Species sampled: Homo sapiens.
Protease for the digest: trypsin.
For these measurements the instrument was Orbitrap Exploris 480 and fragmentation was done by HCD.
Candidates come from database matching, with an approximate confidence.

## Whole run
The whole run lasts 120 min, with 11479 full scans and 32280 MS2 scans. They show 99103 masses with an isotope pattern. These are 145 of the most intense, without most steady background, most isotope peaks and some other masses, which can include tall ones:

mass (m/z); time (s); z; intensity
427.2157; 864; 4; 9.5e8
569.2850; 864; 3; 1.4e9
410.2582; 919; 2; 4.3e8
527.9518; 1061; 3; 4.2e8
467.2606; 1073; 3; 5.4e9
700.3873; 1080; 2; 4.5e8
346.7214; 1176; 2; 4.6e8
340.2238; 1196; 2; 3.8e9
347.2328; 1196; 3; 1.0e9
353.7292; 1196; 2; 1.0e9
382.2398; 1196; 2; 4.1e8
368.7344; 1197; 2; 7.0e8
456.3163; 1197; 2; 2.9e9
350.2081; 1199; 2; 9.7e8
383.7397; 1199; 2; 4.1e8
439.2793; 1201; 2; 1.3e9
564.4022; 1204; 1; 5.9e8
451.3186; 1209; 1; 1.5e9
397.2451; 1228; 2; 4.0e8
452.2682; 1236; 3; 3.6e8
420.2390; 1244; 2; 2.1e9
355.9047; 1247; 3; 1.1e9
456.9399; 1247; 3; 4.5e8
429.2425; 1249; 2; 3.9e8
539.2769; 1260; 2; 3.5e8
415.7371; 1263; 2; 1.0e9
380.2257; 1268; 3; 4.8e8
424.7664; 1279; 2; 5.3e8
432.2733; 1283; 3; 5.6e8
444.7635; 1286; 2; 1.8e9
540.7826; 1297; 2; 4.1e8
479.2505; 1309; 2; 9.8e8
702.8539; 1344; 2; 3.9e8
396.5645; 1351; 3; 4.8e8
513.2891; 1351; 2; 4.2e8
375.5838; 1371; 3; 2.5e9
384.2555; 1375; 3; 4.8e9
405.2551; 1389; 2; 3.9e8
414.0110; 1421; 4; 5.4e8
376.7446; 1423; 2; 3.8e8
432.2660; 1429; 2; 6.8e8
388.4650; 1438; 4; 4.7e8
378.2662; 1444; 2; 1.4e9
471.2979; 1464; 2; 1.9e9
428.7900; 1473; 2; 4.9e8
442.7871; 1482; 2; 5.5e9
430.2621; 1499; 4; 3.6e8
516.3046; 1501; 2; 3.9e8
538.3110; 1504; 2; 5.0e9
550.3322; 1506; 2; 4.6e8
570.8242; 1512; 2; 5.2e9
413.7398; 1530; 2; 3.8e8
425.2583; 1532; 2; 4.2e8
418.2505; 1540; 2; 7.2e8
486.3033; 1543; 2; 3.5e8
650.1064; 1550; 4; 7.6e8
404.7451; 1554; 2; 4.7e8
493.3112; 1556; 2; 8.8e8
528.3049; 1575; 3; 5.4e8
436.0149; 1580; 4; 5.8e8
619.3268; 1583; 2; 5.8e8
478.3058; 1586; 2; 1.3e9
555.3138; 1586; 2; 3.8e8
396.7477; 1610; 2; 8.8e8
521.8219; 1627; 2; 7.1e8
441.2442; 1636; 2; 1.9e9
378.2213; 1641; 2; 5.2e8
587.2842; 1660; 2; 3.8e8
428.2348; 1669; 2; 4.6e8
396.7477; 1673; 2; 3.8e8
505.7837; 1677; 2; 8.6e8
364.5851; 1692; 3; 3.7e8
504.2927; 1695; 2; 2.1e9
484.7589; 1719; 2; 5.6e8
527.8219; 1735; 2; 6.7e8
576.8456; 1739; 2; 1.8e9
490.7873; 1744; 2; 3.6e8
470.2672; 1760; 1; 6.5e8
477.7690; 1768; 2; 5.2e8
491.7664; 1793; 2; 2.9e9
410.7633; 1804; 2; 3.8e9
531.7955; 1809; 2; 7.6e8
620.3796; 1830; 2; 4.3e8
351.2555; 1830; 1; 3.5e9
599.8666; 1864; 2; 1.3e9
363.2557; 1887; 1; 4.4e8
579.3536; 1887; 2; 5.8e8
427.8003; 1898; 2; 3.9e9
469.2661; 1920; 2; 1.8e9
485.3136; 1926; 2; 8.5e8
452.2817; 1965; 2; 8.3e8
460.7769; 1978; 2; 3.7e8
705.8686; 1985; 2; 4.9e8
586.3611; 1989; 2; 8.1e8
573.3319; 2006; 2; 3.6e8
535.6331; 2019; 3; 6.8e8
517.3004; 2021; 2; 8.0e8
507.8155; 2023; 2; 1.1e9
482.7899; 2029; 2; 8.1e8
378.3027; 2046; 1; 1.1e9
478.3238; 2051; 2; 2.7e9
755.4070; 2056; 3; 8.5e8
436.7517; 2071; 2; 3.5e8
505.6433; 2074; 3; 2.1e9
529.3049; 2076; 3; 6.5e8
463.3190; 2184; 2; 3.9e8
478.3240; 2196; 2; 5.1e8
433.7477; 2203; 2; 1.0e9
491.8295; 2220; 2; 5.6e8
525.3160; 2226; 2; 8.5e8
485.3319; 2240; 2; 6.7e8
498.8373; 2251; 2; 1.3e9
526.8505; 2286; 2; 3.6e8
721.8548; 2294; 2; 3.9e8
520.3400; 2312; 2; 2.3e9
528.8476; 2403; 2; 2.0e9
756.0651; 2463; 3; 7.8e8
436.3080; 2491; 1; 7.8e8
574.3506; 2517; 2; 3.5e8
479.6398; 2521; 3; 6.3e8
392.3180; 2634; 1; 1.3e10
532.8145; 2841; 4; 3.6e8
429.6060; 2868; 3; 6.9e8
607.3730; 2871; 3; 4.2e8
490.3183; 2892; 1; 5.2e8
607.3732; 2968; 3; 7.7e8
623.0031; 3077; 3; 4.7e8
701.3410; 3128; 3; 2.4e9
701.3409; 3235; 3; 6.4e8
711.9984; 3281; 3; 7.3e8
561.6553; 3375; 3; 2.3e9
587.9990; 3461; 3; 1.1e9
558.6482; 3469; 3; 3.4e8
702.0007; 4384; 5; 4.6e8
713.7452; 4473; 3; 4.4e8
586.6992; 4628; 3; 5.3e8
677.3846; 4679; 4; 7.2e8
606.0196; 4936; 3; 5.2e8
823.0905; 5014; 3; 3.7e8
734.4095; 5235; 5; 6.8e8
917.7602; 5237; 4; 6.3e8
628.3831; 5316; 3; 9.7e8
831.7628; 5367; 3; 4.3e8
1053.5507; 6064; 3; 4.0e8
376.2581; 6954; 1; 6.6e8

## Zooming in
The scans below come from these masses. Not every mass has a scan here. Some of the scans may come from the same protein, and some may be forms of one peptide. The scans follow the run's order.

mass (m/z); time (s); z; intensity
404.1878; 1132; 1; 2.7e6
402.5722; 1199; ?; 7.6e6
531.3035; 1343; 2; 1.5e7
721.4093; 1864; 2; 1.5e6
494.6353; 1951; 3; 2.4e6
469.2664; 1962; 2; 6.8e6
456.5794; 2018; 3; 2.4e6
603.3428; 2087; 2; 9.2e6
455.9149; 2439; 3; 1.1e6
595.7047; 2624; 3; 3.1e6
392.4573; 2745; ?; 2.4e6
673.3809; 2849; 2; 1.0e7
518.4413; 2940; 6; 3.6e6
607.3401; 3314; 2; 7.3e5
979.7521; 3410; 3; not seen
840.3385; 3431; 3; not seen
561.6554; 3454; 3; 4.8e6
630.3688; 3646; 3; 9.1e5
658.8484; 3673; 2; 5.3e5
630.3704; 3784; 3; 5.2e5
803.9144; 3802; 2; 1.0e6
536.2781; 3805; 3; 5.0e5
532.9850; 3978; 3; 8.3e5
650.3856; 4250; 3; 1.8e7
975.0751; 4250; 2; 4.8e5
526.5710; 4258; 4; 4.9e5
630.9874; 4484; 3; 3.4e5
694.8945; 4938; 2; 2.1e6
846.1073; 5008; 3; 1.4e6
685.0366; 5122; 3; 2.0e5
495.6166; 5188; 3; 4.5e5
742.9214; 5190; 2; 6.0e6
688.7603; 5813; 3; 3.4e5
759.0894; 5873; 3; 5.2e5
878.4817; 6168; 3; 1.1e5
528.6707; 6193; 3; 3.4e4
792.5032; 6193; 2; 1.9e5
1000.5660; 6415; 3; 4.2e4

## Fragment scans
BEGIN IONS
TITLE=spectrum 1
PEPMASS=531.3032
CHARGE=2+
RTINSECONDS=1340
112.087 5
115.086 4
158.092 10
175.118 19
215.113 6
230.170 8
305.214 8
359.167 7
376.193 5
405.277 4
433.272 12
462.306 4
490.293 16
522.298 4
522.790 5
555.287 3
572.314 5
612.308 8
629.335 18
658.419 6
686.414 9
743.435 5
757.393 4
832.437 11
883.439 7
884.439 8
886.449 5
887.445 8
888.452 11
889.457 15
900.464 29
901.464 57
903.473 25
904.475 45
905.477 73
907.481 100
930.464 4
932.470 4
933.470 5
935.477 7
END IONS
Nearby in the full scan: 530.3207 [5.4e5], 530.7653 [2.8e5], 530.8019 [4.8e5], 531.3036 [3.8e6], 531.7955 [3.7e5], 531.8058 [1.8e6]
Peptide matches:
#1 (tmtpro)-QGPVGSGR (confidence 0.99)
Protein: Isoform 2 of Latent-transforming growth factor beta-binding protein 4 (LTBP4, Q8N2S1-2) (or a close relative)
Assignments:
175.118,y(1)
376.193,y(4)
572.314,y(6)
629.335,y(7)
433.272,b(1)
490.293,b(2)
686.414,b(4)
743.435,b(5)
158.092,y(1)-NH3
215.113,y(2)-NH3
359.167,y(4)-NH3
555.287,y(6)-NH3
612.308,y(7)-NH3
405.277,a(1)
658.419,a(4)
522.298,precursor-H2O²⁺
522.790,precursor-NH3²⁺
112.087,R-NH3 immonium
305.214,intact tag

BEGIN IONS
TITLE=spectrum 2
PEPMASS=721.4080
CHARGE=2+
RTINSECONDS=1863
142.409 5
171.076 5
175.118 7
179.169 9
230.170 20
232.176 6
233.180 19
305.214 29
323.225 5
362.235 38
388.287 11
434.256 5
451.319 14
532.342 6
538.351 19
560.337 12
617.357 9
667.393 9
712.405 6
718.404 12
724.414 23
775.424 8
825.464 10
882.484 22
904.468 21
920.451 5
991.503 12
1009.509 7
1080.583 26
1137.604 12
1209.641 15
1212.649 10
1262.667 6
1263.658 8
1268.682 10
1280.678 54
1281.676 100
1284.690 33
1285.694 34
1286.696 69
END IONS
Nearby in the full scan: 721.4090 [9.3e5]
Peptide matches:
#1 (tmtpro)-GPTGTGESK(tmtpro) (confidence 0.99)
Protein: Transthyretin (TTR, P02766)
Assignments:
451.319,y(1)
538.351,y(2)
667.393,y(3)
724.414,y(4)
825.464,y(5)
882.484,y(6)
1080.583,y(8)
362.235,b(1)
560.337,b(3)
617.357,b(4)
718.404,b(5)
775.424,b(6)
904.468,b(7)
991.503,b(8)
532.342,a(3)
712.405,precursor-H2O²⁺
305.214,intact tag

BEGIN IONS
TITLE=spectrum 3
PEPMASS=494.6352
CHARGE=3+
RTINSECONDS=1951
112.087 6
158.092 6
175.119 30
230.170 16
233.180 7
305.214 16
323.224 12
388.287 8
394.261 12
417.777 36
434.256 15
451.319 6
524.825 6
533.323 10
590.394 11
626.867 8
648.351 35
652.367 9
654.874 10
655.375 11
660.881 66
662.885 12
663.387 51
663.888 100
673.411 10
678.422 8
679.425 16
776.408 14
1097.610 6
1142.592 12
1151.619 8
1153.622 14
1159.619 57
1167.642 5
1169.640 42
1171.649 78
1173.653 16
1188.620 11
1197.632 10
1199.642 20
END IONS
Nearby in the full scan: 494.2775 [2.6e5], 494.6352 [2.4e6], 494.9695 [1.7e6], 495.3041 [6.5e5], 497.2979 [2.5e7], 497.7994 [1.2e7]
Peptide matches:
#1 (tmtpro)-EVDQVK(tmtpro)R (confidence 0.99)
Protein: Marginal zone B- and B1-cell-specific protein (MZB1, Q8WU39)
Assignments:
175.119,y(1)
417.777,y(4)²⁺
524.825,y(6)²⁺
434.256,b(1)
533.323,b(2)
648.351,b(3)
776.408,b(4)
158.092,y(1)-NH3
590.394,y(2)-NH3
112.087,R-NH3 immonium
305.214,intact tag

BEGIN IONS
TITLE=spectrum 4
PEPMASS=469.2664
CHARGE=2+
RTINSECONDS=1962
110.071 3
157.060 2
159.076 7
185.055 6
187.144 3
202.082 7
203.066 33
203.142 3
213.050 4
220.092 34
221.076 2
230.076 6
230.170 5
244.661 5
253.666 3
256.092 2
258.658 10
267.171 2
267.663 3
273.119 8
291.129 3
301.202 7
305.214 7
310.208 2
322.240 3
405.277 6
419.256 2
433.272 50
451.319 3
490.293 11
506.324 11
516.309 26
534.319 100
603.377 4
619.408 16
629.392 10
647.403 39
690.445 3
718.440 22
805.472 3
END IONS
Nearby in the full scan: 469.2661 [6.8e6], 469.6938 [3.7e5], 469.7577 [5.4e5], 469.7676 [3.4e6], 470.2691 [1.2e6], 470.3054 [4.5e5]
Peptide matches: no peptide assigned

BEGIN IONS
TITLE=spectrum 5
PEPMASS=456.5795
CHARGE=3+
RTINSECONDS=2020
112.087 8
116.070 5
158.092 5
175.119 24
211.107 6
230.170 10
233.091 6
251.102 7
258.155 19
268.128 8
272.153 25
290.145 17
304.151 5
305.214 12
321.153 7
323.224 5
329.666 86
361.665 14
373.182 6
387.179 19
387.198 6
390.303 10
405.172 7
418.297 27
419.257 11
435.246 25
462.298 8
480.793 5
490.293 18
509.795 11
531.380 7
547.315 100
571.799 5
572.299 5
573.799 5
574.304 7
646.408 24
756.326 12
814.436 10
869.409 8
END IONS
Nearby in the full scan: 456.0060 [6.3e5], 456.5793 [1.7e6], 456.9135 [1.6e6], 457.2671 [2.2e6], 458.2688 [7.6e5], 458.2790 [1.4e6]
Peptide matches:
#1 (tmtpro)-IIN(deam)DREM(ox)R (confidence 0.99)
Protein: ADP-ribosylation factor 6 (ARF6, P62330)
Assignments:
175.119,y(1)
304.151,y(4)²⁺
361.665,y(5)²⁺
418.297,b(1)
531.380,b(2)
646.408,b(3)
158.092,y(1)-NH3
258.155,y(2)-CH4SO
387.198,y(3)-CH4SO
272.153,y(4)-CH4SO²⁺
329.666,y(5)-CH4SO²⁺
390.303,a(1)
435.246,precursor-CH4SO³⁺
112.087,R-NH3 immonium
305.214,intact tag

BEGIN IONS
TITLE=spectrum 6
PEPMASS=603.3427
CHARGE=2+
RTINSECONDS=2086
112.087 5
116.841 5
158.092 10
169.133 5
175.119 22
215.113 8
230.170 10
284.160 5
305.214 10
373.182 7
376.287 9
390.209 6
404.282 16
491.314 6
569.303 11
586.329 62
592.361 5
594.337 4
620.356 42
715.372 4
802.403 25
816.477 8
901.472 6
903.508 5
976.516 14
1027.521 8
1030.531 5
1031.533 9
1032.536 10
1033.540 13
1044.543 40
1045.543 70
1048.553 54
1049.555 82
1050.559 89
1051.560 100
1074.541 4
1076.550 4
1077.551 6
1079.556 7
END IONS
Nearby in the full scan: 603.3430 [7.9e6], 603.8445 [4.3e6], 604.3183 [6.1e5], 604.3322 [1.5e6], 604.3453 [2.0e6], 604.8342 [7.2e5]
Peptide matches:
#1 (tmtpro)-VSEPVSAGR (confidence 0.99)
Protein: Target of Nesh-SH3 (ABI3BP, Q7Z7G0)
Assignments:
175.119,y(1)
390.209,y(4)
586.329,y(6)
715.372,y(7)
802.403,y(8)
404.282,b(1)
491.314,b(2)
620.356,b(3)
816.477,b(5)
903.508,b(6)
158.092,y(1)-NH3
215.113,y(2)-NH3
373.182,y(4)-NH3
569.303,y(6)-NH3
376.287,a(1)
592.361,a(3)
594.337,precursor-H2O²⁺
284.160,internal PVS
112.087,R-NH3 immonium
305.214,intact tag

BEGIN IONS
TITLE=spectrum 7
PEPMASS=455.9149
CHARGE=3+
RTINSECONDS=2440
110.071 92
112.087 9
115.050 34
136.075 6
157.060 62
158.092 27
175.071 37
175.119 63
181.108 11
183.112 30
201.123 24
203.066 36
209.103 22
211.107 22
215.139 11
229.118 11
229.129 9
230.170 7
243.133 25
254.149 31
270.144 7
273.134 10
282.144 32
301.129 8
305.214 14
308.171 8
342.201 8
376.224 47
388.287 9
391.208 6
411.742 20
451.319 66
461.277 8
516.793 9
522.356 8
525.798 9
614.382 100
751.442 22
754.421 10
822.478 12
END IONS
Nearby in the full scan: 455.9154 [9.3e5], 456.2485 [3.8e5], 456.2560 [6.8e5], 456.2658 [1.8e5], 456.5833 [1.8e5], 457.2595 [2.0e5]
Peptide matches:
#1 SDLEVAHYK(tmtpro) (confidence 0.99)
Protein: Complement component C8 beta chain (C8B, P07358)
Assignments:
451.319,y(1)
614.382,y(2)
751.442,y(3)
376.224,y(3)²⁺
822.478,y(4)
411.742,y(4)²⁺
461.277,y(5)²⁺
525.798,y(6)²⁺
203.066,b(2)
516.793,y(6)-H2O²⁺
175.071,a(2)
181.108,internal AH-CO
201.123,internal DL-CO
209.103,internal AH
215.139,internal LE-CO
229.118,internal DL
243.133,internal LE
273.134,internal HY-CO
301.129,internal HY
308.171,internal VAH
342.201,internal LEV
110.071,H immonium
136.075,Y immonium
305.214,intact tag

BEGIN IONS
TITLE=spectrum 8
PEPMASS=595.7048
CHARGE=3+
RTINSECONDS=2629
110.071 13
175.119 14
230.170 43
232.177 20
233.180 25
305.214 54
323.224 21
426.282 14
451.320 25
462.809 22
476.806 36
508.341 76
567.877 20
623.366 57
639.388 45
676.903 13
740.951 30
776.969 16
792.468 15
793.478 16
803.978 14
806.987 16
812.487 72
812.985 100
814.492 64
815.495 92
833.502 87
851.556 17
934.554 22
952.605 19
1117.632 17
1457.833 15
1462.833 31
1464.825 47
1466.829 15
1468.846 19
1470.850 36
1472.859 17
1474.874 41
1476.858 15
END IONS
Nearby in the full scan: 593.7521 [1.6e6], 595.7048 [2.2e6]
Peptide matches:
#1 (tmtpro)-K(tmtpro)NTPIDGK(tmtpro) (confidence 0.99)
Protein: Complement component C8 beta chain (C8B, P07358)
Assignments:
451.320,y(1)
508.341,y(2)
623.366,y(3)
833.502,y(5)
934.554,y(6)
851.556,b(2)
426.282,b(2)²⁺
952.605,b(3)
476.806,b(3)²⁺
639.388,b(6)²⁺
815.495,y(5)-H2O
305.214,intact tag

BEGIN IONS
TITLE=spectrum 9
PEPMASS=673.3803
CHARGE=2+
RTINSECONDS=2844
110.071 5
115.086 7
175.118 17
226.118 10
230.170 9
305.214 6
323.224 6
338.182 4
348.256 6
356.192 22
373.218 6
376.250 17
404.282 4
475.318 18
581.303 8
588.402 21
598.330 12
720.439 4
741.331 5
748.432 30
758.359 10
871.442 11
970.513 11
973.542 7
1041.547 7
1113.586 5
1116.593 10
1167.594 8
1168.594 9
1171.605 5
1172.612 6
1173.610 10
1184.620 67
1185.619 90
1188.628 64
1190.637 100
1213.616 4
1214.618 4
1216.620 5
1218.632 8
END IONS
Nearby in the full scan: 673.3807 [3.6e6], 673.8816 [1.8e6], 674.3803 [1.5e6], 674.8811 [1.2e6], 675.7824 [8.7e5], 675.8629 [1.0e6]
Peptide matches:
#1 (tmtpro)-AVLC(cam)PQPTR (confidence 0.99)
Protein: Ras-related C3 botulinum toxin substrate 2 (RAC2, P15153)
Assignments:
175.118,y(1)
373.218,y(3)
598.330,y(5)
758.359,y(6)
871.442,y(7)
970.513,y(8)
376.250,b(1)
475.318,b(2)
588.402,b(3)
748.432,b(4)
973.542,b(6)
356.192,y(3)-NH3
581.303,y(5)-NH3
741.331,y(6)-NH3
348.256,a(1)
720.439,a(4)
305.214,intact tag

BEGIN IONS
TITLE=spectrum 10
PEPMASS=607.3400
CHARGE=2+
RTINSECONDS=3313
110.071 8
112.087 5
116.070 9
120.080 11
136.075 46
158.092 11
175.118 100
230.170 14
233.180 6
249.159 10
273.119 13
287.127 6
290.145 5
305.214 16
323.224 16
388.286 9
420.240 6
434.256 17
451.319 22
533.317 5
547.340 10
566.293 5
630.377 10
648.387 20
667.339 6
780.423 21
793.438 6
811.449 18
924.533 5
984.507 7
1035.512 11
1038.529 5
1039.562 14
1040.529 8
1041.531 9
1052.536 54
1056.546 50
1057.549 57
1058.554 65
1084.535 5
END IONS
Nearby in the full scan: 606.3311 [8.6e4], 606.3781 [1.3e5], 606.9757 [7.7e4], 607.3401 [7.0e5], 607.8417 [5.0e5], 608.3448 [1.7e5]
Peptide matches:
#1 (tmtpro)-EITYIN(deam)R (confidence 0.99)
Protein: Secreted frizzled-related protein 2 (SFRP2, Q96HF1)
Assignments:
175.118,y(1)
290.145,y(2)
566.293,y(4)
667.339,y(5)
780.423,y(6)
434.256,b(1)
547.340,b(2)
648.387,b(3)
811.449,b(4)
924.533,b(5)
1039.562,b(6)
158.092,y(1)-NH3
273.119,y(2)-NH3
630.377,b(3)-H2O
793.438,b(4)-H2O
112.087,R-NH3 immonium
136.075,Y immonium
305.214,intact tag

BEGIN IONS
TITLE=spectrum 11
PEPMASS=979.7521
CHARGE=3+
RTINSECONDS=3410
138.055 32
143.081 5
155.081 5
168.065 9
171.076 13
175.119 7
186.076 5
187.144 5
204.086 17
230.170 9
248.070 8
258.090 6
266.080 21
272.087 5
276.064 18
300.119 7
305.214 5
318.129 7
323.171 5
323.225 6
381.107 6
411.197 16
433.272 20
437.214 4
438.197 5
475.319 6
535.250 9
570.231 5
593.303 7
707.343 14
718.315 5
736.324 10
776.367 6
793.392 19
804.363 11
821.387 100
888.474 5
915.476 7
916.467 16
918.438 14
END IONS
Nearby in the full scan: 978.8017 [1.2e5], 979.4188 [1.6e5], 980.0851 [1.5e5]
Peptide matches:
#1 (tmtpro)-QC(cam)NNPPPQN(deam)GGSPC(cam)SGPASETLDC(cam)S picked at isotope +1 (confidence 0.85)
Protein: Complement component C8 beta chain (C8B, P07358)
Assignments:
266.080,y(2)
381.107,y(3)
433.272,b(1)
593.303,b(2)
707.343,b(3)
821.387,b(4)
918.438,b(5)
248.070,y(2)-H2O
804.363,b(4)-NH3
793.392,a(4)
155.081,internal GP
258.090,internal PC(cam)
276.064,internal DC(cam)
300.119,internal SET-H2O
318.129,internal SET
323.171,internal PPQ
438.197,internal PPQN(deam)
535.250,internal PPPQN(deam)
570.231,internal PC(cam)SGPA
305.214,intact tag

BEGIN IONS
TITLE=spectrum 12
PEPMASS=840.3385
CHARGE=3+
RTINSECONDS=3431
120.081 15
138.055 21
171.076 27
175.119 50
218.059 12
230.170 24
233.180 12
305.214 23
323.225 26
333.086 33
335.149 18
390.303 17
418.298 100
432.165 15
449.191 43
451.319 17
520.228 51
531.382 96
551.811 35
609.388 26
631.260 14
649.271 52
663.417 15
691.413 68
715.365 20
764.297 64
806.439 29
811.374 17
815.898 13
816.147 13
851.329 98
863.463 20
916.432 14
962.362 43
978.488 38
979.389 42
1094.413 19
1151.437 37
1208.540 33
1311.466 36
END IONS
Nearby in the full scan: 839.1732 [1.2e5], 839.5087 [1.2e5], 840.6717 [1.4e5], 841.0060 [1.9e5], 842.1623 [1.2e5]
Peptide matches:
#1 (tmtpro)-LLC(cam)N(deam)GDN(deam)DC(cam)GDQSDEANC(cam)R (confidence 0.98)
Protein: Complement component C8 beta chain (C8B, P07358)
Assignments:
175.119,y(1)
335.149,y(2)
449.191,y(3)
520.228,y(4)
649.271,y(5)
764.297,y(6)
851.329,y(7)
979.389,y(8)
1094.413,y(9)
1151.437,y(10)
1311.466,y(11)
418.298,b(1)
531.382,b(2)
691.413,b(3)
806.439,b(4)
863.463,b(5)
978.488,b(6)
1208.540,b(8)
432.165,y(3)-NH3
631.260,y(5)-H2O
962.362,y(8)-NH3
390.303,a(1)
663.417,a(3)
218.059,internal C(cam)G
333.086,internal C(cam)N(deam)G
305.214,intact tag

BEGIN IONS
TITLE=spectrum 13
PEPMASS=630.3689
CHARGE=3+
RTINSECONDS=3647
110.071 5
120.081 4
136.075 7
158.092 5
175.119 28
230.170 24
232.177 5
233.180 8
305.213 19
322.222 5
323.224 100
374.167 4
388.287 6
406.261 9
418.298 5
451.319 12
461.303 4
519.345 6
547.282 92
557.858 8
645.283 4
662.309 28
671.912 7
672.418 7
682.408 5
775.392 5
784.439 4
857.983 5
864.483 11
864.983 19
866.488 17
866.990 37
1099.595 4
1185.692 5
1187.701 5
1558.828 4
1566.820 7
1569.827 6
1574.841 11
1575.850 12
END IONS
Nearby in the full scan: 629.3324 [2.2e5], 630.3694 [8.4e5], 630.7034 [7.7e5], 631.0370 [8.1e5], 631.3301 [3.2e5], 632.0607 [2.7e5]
Peptide matches:
#1 (tmtpro)-TIYK(tmtpro)LN(deam)GVSER (confidence 0.99)
Protein: Secreted frizzled-related protein 2 (SFRP2, Q96HF1)
Assignments:
175.119,y(1)
547.282,y(5)
662.309,y(6)
775.392,y(7)
406.261,b(1)
519.345,b(2)
682.408,b(3)
557.858,b(4)²⁺
671.912,b(6)²⁺
158.092,y(1)-NH3
374.167,y(3)-NH3
645.283,y(6)-NH3
136.075,Y immonium
305.213,intact tag
672.418,b(6)²⁺ M+1

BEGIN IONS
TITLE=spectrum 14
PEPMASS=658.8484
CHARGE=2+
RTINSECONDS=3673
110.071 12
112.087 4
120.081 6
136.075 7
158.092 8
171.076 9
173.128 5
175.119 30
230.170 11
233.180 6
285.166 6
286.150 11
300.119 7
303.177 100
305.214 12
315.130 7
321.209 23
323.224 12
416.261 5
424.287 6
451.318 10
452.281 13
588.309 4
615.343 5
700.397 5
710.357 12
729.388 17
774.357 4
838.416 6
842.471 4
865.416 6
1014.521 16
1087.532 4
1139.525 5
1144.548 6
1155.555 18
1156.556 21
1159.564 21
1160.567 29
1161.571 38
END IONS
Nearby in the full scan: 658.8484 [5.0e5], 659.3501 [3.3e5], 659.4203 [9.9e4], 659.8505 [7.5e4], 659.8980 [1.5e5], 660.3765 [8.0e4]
Peptide matches:
#1 (tmtpro)-FYNIGDQR (confidence 0.99)
Protein: Target of Nesh-SH3 (ABI3BP, Q7Z7G0)
Assignments:
175.119,y(1)
303.177,y(2)
588.309,y(5)
865.416,y(7)
452.281,b(1)
615.343,b(2)
729.388,b(3)
842.471,b(4)
1014.521,b(6)
158.092,y(1)-NH3
285.166,y(2)-H2O
286.150,y(2)-NH3
424.287,a(1)
112.087,R-NH3 immonium
120.081,F immonium
136.075,Y immonium
305.214,intact tag

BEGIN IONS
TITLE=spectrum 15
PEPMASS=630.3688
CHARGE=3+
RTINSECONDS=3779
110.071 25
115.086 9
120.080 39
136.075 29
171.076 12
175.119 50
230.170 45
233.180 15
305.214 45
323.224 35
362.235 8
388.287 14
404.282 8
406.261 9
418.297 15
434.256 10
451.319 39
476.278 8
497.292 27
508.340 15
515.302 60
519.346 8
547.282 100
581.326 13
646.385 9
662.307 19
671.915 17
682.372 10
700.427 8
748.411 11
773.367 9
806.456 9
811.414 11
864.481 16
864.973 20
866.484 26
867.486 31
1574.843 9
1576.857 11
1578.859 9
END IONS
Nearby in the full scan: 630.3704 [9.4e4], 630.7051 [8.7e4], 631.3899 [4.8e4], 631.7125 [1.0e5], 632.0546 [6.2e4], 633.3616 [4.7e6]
The same precursor as scan 13, but 2 min later. Recurring here: scan 13's b(1), b(2), b(6)²⁺, y(1), y(5) and y(6).
Peptide matches:
#1 (tmtpro)-TIYK(tmtpro)LN(deam)GVSER (confidence 0.99)
Protein: Secreted frizzled-related protein 2 (SFRP2, Q96HF1)
Assignments:
175.119,y(1)
547.282,y(5)
662.307,y(6)
406.261,b(1)
519.346,b(2)
671.915,b(6)²⁺
700.427,b(7)²⁺
136.075,Y immonium
305.214,intact tag

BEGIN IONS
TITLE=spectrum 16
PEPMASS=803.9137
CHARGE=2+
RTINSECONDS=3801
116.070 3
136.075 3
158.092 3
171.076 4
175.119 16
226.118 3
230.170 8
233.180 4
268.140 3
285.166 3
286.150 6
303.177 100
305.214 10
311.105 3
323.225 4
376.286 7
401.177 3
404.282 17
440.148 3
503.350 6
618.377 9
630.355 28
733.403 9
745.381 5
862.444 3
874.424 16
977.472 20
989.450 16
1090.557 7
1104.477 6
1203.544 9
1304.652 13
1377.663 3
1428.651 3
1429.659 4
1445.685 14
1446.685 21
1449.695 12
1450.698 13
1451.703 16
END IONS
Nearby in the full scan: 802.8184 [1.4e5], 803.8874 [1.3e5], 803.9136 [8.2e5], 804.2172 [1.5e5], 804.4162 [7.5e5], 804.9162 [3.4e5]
Peptide matches:
#1 (tmtpro)-VVDDEDLVDQR (confidence 0.99)
Protein: Coiled-coil domain-containing protein 80 (CCDC80, Q76M96)
Assignments:
175.119,y(1)
303.177,y(2)
630.355,y(5)
745.381,y(6)
874.424,y(7)
989.450,y(8)
1104.477,y(9)
1203.544,y(10)
404.282,b(1)
503.350,b(2)
618.377,b(3)
733.403,b(4)
862.444,b(5)
977.472,b(6)
1090.557,b(7)
1304.652,b(9)
158.092,y(1)-NH3
285.166,y(2)-H2O
286.150,y(2)-NH3
401.177,y(3)-NH3
376.286,a(1)
305.214,intact tag

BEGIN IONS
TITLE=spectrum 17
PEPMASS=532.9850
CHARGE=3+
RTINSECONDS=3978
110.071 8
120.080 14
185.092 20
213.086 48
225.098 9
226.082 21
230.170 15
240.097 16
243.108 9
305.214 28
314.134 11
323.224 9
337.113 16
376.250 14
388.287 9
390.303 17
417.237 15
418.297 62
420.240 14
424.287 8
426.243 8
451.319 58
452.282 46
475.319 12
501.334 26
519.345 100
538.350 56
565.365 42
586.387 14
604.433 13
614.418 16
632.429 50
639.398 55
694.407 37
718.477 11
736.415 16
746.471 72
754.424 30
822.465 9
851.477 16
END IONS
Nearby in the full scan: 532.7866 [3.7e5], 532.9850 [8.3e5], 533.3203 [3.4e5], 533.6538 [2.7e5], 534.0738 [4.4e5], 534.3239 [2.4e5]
Peptide matches:
#1 (tmtpro)-ITINPDTSK(tmtpro) (confidence 0.99)
Protein: Immunoglobulin heavy variable 6-1 (IGHV6-1, A0A0B4J1U7)
Assignments:
451.319,y(1)
538.350,y(2)
639.398,y(3)
754.424,y(4)
851.477,y(5)
426.243,y(5)²⁺
418.297,b(1)
519.345,b(2)
632.429,b(3)
746.471,b(4)
736.415,y(4)-H2O
417.237,y(5)-H2O²⁺
501.334,b(2)-H2O
614.418,b(3)-H2O
390.303,a(1)
604.433,a(3)
718.477,a(4)
185.092,internal PD-CO
213.086,internal PD
314.134,internal PDT
305.214,intact tag

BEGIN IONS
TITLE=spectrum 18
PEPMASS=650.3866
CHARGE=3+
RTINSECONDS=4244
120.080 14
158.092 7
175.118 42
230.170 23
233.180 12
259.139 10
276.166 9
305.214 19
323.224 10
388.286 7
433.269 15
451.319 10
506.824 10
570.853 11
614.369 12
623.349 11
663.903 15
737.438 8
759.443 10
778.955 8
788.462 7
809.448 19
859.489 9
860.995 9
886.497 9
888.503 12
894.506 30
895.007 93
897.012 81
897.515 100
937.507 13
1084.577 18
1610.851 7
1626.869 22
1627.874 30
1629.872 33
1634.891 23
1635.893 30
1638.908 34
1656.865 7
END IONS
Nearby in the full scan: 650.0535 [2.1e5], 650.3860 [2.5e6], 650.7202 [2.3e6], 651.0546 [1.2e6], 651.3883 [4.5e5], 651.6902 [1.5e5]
Peptide matches:
#1 (tmtpro)-QK(tmtpro)FQSVFTVTR (confidence 0.99)
Protein: Complement C1q subcomponent subunit C (C1QC, P02747)
Assignments:
175.118,y(1)
276.166,y(2)
623.349,y(5)
809.448,y(7)
937.507,y(8)
1084.577,y(9)
433.269,b(1)
506.824,b(3)²⁺
570.853,b(4)²⁺
614.369,b(5)²⁺
663.903,b(6)²⁺
737.438,b(7)²⁺
158.092,y(1)-NH3
259.139,y(2)-NH3
778.955,b(8)-H2O²⁺
120.080,F immonium
305.214,intact tag

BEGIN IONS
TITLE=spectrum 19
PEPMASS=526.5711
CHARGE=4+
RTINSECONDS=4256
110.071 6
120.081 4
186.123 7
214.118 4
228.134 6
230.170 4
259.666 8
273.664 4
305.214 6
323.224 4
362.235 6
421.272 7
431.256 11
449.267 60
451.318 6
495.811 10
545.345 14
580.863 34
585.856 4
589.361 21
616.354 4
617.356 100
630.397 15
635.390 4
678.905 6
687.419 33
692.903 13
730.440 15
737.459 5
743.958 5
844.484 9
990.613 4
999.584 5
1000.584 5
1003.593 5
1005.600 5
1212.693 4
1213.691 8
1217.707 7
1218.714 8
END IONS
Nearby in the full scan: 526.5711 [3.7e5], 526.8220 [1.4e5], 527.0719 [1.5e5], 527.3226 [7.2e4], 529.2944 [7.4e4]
Peptide matches:
#1 (tmtpro)-GSPAINVAVHVFRK(tmtpro) (confidence 0.99)
Protein: Transthyretin (TTR, P02766)
Assignments:
451.318,y(1)
990.613,y(5)
495.811,y(5)²⁺
545.345,y(6)²⁺
580.863,y(7)²⁺
630.397,y(8)²⁺
687.419,y(9)²⁺
743.958,y(10)²⁺
362.235,b(1)
449.267,b(2)
617.356,b(4)
730.440,b(5)
844.484,b(6)
737.459,y(3)-NH3
678.905,y(9)-NH3²⁺
431.256,b(2)-H2O
421.272,a(2)
589.361,a(4)
186.123,internal NV-CO
214.118,internal NV
228.134,internal IN
110.071,H immonium
120.081,F immonium
305.214,intact tag

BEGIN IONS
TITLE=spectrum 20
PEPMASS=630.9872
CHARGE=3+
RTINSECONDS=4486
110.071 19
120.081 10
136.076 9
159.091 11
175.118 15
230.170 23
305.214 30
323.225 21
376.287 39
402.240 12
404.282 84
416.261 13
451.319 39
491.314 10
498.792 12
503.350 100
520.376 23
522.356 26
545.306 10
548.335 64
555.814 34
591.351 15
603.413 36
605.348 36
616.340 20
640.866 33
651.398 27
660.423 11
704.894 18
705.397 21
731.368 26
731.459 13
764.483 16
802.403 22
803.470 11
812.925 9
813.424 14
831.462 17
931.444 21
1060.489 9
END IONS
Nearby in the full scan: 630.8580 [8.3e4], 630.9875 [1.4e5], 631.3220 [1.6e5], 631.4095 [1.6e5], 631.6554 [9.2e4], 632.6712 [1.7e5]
Peptide matches:
#1 (tmtpro)-VSGPWEEADAEAVAR (confidence 0.99)
Protein: Isoform 2 of Latent-transforming growth factor beta-binding protein 4 (LTBP4, Q8N2S1-2) (or a close relative)
Assignments:
175.118,y(1)
416.261,y(4)
545.306,y(5)
616.340,y(6)
731.368,y(7)
802.403,y(8)
931.444,y(9)
1060.489,y(10)
404.282,b(1)
491.314,b(2)
548.335,b(3)
831.462,b(5)
376.287,a(1)
803.470,a(5)
159.091,W immonium
305.214,intact tag

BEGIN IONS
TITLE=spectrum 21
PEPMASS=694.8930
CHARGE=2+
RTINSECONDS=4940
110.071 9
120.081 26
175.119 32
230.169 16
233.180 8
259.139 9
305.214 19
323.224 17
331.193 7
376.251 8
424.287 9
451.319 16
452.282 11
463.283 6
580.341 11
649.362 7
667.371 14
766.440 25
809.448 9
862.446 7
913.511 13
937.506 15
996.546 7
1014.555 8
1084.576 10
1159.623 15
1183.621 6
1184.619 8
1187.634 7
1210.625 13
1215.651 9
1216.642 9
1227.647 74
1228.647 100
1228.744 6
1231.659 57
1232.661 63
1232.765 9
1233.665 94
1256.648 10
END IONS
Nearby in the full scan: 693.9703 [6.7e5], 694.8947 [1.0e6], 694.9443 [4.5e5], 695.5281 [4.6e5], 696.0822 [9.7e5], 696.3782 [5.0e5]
Relative to scan 18, the neutral mass is about 560.37 Da lighter. Recurring here: that scan's y(1), y(7) and y(8).
Peptide matches:
#1 (tmtpro)-FQSVFTVTR (confidence 0.99)
Protein: Complement C1q subcomponent subunit C (C1QC, P02747)
Assignments:
175.119,y(1)
809.448,y(7)
937.506,y(8)
452.282,b(1)
580.341,b(2)
667.371,b(3)
766.440,b(4)
913.511,b(5)
1014.555,b(6)
259.139,y(2)-NH3
649.362,b(3)-H2O
996.546,b(6)-H2O
424.287,a(1)
120.081,F immonium
305.214,intact tag

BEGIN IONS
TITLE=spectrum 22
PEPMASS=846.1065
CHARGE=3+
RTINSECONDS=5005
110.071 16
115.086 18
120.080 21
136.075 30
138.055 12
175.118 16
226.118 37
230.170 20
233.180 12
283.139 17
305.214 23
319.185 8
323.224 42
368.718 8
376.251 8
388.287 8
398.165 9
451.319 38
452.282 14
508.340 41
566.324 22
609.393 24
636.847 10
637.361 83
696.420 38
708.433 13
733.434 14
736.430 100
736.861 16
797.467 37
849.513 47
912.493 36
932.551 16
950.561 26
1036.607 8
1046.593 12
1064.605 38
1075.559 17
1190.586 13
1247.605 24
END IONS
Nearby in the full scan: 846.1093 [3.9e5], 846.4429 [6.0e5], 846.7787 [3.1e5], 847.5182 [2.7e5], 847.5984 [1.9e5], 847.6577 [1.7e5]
Peptide matches:
#1 (tmtpro)-FNAVLTNPQGDYDTSTGK(tmtpro) (confidence 0.99)
Protein: Complement C1q subcomponent subunit C (C1QC, P02747)
Assignments:
451.319,y(1)
508.340,y(2)
609.393,y(3)
696.420,y(4)
797.467,y(5)
912.493,y(6)
1075.559,y(7)
1190.586,y(8)
1247.605,y(9)
736.861,y(11)²⁺
452.282,b(1)
566.324,b(2)
637.361,b(3)
736.430,b(4)
849.513,b(5)
950.561,b(6)
1064.605,b(7)
932.551,b(6)-H2O
1046.593,b(7)-H2O
708.433,a(4)
1036.607,a(7)
226.118,internal PQ
283.139,internal PQG
398.165,internal PQGD
120.080,F immonium
136.075,Y immonium
305.214,intact tag

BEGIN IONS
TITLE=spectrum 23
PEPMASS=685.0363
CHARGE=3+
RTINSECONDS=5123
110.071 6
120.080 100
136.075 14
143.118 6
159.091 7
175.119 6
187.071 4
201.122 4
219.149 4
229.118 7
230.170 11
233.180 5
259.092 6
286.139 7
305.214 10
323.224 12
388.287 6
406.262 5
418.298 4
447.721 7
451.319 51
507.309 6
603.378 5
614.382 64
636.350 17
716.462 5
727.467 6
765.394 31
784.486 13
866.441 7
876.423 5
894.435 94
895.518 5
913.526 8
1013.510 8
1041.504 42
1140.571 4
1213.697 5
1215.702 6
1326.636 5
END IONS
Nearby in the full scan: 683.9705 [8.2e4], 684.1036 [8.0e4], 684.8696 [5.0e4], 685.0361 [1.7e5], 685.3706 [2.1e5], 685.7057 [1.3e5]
Peptide matches:
#1 (tmtpro)-TTEEEFVEGIYK(tmtpro) (confidence 0.99)
Protein: Transthyretin (TTR, P02766)
Assignments:
451.319,y(1)
614.382,y(2)
727.467,y(3)
784.486,y(4)
913.526,y(5)
406.262,b(1)
507.309,b(2)
636.350,b(3)
765.394,b(4)
894.435,b(5)
1041.504,b(6)
1140.571,b(7)
1326.636,b(9)
895.518,y(5)-H2O
876.423,b(5)-H2O
866.441,a(5)
1013.510,a(6)
187.071,internal EG
201.122,internal VE-CO
229.118,internal VE
259.092,internal EE
286.139,internal VEG
120.080,F immonium
136.075,Y immonium
305.214,intact tag

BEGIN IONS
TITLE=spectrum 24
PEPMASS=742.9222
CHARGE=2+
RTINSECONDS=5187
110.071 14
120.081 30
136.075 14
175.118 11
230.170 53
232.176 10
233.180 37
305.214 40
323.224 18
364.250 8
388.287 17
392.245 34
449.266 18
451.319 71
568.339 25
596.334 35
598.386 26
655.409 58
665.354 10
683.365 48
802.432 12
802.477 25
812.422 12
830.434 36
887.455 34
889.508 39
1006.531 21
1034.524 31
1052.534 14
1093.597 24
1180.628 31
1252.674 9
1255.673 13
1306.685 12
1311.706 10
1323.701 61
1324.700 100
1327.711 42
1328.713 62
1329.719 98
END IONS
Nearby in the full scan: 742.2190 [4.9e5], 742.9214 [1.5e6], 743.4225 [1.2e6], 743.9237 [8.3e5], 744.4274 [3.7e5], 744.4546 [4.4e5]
Peptide matches:
#1 (tmtpro)-SGFSFGFK(tmtpro) (confidence 0.99)
Protein: Complement component C8 beta chain (C8B, P07358)
Assignments:
451.319,y(1)
598.386,y(2)
655.409,y(3)
802.477,y(4)
889.508,y(5)
1093.597,y(7)
392.245,b(1)
449.266,b(2)
596.334,b(3)
683.365,b(4)
830.434,b(5)
887.455,b(6)
1034.524,b(7)
665.354,b(4)-H2O
812.422,b(5)-H2O
364.250,a(1)
568.339,a(3)
1006.531,a(7)
120.081,F immonium
305.214,intact tag

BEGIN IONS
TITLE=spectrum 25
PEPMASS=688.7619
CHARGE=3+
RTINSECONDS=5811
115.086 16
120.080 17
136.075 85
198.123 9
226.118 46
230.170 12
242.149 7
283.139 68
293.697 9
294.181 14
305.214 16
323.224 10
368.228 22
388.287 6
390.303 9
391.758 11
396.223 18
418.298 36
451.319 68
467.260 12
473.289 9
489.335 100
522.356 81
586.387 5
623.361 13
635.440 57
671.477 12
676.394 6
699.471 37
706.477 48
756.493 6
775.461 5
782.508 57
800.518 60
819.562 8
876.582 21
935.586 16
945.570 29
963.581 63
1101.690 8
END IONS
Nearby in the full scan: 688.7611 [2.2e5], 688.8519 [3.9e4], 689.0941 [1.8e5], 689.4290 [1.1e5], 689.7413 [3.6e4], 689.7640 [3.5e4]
Peptide matches:
#1 (tmtpro)-LAPITYPQGLALAK(tmtpro) (confidence 0.99)
Protein: Ras-related C3 botulinum toxin substrate 2 (RAC2, P15153)
Assignments:
451.319,y(1)
522.356,y(2)
635.440,y(3)
706.477,y(4)
819.562,y(5)
876.582,y(6)
1101.690,y(8)
418.298,b(1)
489.335,b(2)
586.387,b(3)
699.471,b(4)
800.518,b(5)
963.581,b(6)
782.508,b(5)-H2O
945.570,b(6)-H2O
390.303,a(1)
671.477,a(4)
935.586,a(6)
198.123,internal PQ-CO
226.118,internal PQ
242.149,internal GLA
283.139,internal PQG
396.223,internal PQGL
467.260,internal PQGLA
136.075,Y immonium
305.214,intact tag

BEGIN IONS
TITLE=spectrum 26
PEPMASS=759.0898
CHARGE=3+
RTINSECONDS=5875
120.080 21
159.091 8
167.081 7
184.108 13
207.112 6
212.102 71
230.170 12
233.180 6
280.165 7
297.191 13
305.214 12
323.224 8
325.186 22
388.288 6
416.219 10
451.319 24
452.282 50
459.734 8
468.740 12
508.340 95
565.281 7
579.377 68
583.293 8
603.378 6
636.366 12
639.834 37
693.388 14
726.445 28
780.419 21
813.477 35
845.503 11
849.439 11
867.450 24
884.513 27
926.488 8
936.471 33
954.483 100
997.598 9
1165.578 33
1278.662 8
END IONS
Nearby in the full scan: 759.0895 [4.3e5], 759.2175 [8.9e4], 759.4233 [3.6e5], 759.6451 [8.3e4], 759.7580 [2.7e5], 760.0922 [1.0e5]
Peptide matches:
#1 (tmtpro)-FPSGSSSPNILASFAGK(tmtpro) (confidence 0.99)
Protein: Coiled-coil domain-containing protein 80 (CCDC80, Q76M96)
Assignments:
451.319,y(1)
508.340,y(2)
579.377,y(3)
726.445,y(4)
813.477,y(5)
884.513,y(6)
997.598,y(7)
452.282,b(1)
636.366,b(3)
693.388,b(4)
780.419,b(5)
867.450,b(6)
954.483,b(7)
1165.578,b(9)
1278.662,b(10)
849.439,b(6)-H2O
936.471,b(7)-H2O
926.488,a(7)
184.108,internal PN-CO
212.102,internal PN
325.186,internal PNI
120.080,F immonium
305.214,intact tag

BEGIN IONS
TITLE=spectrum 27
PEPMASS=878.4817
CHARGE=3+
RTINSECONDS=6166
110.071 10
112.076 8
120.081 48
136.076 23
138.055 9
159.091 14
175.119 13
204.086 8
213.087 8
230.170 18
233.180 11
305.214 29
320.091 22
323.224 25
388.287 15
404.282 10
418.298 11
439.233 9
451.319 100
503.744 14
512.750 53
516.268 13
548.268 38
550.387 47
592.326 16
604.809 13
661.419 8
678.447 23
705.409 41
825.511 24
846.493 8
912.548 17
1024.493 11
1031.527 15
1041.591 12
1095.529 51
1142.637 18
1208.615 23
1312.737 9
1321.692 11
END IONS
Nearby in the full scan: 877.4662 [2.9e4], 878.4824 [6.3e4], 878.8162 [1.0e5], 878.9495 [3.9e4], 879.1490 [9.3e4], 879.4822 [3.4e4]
Peptide matches:
#1 (tmtpro)-EGTIGDM(ox)AILGITESFQVK(tmtpro) (confidence 0.99)
Protein: T-complex protein 1 subunit beta (CCT2, P78371)
Assignments:
451.319,y(1)
550.387,y(2)
678.447,y(3)
825.511,y(4)
912.548,y(5)
1041.591,y(6)
1142.637,y(7)
1312.737,y(9)
592.326,b(3)
705.409,b(4)
1024.493,b(7)
1095.529,b(8)
1208.615,b(9)
1321.692,b(10)
661.419,y(3)-NH3
1031.527,b(8)-CH4SO
320.091,internal GDM(ox)
120.081,F immonium
305.214,intact tag

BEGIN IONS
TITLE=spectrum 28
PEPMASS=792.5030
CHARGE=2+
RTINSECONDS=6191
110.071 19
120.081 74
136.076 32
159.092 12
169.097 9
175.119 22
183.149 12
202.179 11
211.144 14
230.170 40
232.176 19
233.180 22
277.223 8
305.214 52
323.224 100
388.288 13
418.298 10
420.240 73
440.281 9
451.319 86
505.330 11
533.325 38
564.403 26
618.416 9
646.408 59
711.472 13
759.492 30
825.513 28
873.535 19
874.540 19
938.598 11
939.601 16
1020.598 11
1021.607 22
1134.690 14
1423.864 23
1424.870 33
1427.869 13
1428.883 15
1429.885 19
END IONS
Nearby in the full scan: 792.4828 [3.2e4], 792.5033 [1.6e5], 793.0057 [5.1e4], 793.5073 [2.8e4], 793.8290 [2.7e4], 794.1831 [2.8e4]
Peptide matches:
#1 (tmtpro)-DILINFLK(tmtpro) (confidence 0.99)
Protein: N-acetylneuraminate lyase (NPL, Q9BXD5)
Assignments:
451.319,y(1)
564.403,y(2)
711.472,y(3)
825.513,y(4)
938.598,y(5)
420.240,b(1)
533.325,b(2)
646.408,b(3)
759.492,b(4)
873.535,b(5)
1020.598,b(6)
505.330,a(2)
618.416,a(3)
120.081,F immonium
305.214,intact tag
874.540,b(5) M+1

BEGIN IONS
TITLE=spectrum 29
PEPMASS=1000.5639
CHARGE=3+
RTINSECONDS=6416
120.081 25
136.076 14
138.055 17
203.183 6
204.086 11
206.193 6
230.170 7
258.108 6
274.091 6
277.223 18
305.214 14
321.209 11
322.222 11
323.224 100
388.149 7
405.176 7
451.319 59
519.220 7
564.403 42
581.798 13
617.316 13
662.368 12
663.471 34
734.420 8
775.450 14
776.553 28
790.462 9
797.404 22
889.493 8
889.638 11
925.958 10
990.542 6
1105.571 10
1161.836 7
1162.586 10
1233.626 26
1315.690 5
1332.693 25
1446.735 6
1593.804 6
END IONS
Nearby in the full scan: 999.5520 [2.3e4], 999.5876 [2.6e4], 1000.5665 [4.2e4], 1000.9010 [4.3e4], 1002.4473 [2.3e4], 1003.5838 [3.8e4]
Peptide matches:
#1 (tmtpro)-ELDINTDGAVNFQEFLILVIK(tmtpro) (confidence 0.99)
Protein: Protein S100-A8 (S100A8, P05109)
Assignments:
451.319,y(1)
564.403,y(2)
663.471,y(3)
776.553,y(4)
889.638,y(5)
662.368,b(3)
775.450,b(4)
889.493,b(5)
990.542,b(6)
1105.571,b(7)
1162.586,b(8)
1233.626,b(9)
1332.693,b(10)
1446.735,b(11)
1593.804,b(12)
258.108,internal QE
405.176,internal FQE
519.220,internal NFQE
120.081,F immonium
305.214,intact tag

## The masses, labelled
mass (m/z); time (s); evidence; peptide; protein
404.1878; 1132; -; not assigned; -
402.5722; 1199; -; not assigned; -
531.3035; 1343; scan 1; (tmtpro)-QGPVGSGR; LTBP4 (or a close relative)
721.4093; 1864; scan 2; (tmtpro)-GPTGTGESK(tmtpro); TTR
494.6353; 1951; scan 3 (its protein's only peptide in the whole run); (tmtpro)-EVDQVK(tmtpro)R; MZB1 (rests on one peptide)
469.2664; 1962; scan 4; not assigned; -
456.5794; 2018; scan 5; (tmtpro)-IIN(deam)DREM(ox)R; ARF6
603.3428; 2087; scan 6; (tmtpro)-VSEPVSAGR; ABI3BP
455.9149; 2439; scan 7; SDLEVAHYK(tmtpro); C8B
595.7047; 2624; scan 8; (tmtpro)-K(tmtpro)NTPIDGK(tmtpro); C8B
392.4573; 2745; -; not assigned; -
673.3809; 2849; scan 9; (tmtpro)-AVLC(cam)PQPTR; RAC2
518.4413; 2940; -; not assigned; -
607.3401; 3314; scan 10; (tmtpro)-EITYIN(deam)R; SFRP2
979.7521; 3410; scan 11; (tmtpro)-QC(cam)NNPPPQN(deam)GGSPC(cam)SGPASETLDC(cam)S picked at isotope +1; C8B
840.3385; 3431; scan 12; (tmtpro)-LLC(cam)N(deam)GDN(deam)DC(cam)GDQSDEANC(cam)R; C8B
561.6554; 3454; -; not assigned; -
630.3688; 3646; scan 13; (tmtpro)-TIYK(tmtpro)LN(deam)GVSER; SFRP2
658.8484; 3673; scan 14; (tmtpro)-FYNIGDQR; ABI3BP
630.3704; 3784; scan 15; (tmtpro)-TIYK(tmtpro)LN(deam)GVSER; SFRP2
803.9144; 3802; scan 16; (tmtpro)-VVDDEDLVDQR; CCDC80
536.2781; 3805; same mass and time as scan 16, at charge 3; (tmtpro)-VVDDEDLVDQR; CCDC80
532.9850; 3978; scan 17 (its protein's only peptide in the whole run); (tmtpro)-ITINPDTSK(tmtpro); IGHV6-1 (rests on one peptide)
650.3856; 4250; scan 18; (tmtpro)-QK(tmtpro)FQSVFTVTR; C1QC
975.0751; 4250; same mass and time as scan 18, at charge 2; (tmtpro)-QK(tmtpro)FQSVFTVTR; C1QC
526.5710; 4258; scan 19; (tmtpro)-GSPAINVAVHVFRK(tmtpro); TTR
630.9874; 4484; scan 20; (tmtpro)-VSGPWEEADAEAVAR; LTBP4 (or a close relative)
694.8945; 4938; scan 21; (tmtpro)-FQSVFTVTR; C1QC
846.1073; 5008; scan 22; (tmtpro)-FNAVLTNPQGDYDTSTGK(tmtpro); C1QC
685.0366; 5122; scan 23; (tmtpro)-TTEEEFVEGIYK(tmtpro); TTR
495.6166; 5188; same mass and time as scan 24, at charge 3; (tmtpro)-SGFSFGFK(tmtpro); C8B
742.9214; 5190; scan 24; (tmtpro)-SGFSFGFK(tmtpro); C8B
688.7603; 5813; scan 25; (tmtpro)-LAPITYPQGLALAK(tmtpro); RAC2
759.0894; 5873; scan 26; (tmtpro)-FPSGSSSPNILASFAGK(tmtpro); CCDC80
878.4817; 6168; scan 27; (tmtpro)-EGTIGDM(ox)AILGITESFQVK(tmtpro); CCT2
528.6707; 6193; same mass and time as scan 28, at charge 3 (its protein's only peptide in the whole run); (tmtpro)-DILINFLK(tmtpro); NPL (rests on one peptide)
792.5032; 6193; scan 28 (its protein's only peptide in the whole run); (tmtpro)-DILINFLK(tmtpro); NPL (rests on one peptide)
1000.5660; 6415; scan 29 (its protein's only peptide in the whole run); (tmtpro)-ELDINTDGAVNFQEFLILVIK(tmtpro); S100A8 (rests on one peptide)

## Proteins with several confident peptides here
- Scans 1 and 20: 2 peptides of Isoform 2 of Latent-transforming growth factor beta-binding protein 4 (LTBP4, Q8N2S1-2). These scans cover residues 173-187 and 1106-1113 of its 1557 residues. Each could also come from a close relative.
- Scans 2, 19 and 23: 3 peptides of Transthyretin (TTR, P02766). These scans cover residues 21-29, 42-55 and 79-90 of its 147 residues.
- Scans 6 and 14: 2 peptides of Target of Nesh-SH3 (ABI3BP, Q7Z7G0). These scans cover residues 930-938 and 992-999 of its 1068 residues.
- Scans 7, 8, 11, 12 and 24: 5 peptides of Complement component C8 beta chain (C8B, P07358). These scans cover residues 138-156, 252-259, 297-305, 540-547 and 567-591 of its 591 residues.
- Scans 9 and 25: 2 peptides of Ras-related C3 botulinum toxin substrate 2 (RAC2, P15153). These scans cover residues 134-147 and 175-183 of its 192 residues.
- Scans 10, 13 and 15: 2 peptides of Secreted frizzled-related protein 2 (SFRP2, Q96HF1). These scans cover residues 202-208 and 220-230 of its 295 residues.
- Scans 16 and 26: 2 peptides of Coiled-coil domain-containing protein 80 (CCDC80, Q76M96). These scans cover residues 132-148 and 686-696 of its 950 residues.
- Scans 18, 21 and 22: 3 peptides of Complement C1q subcomponent subunit C (C1QC, P02747). These scans cover residues 116-126 and 140-157 of its 245 residues.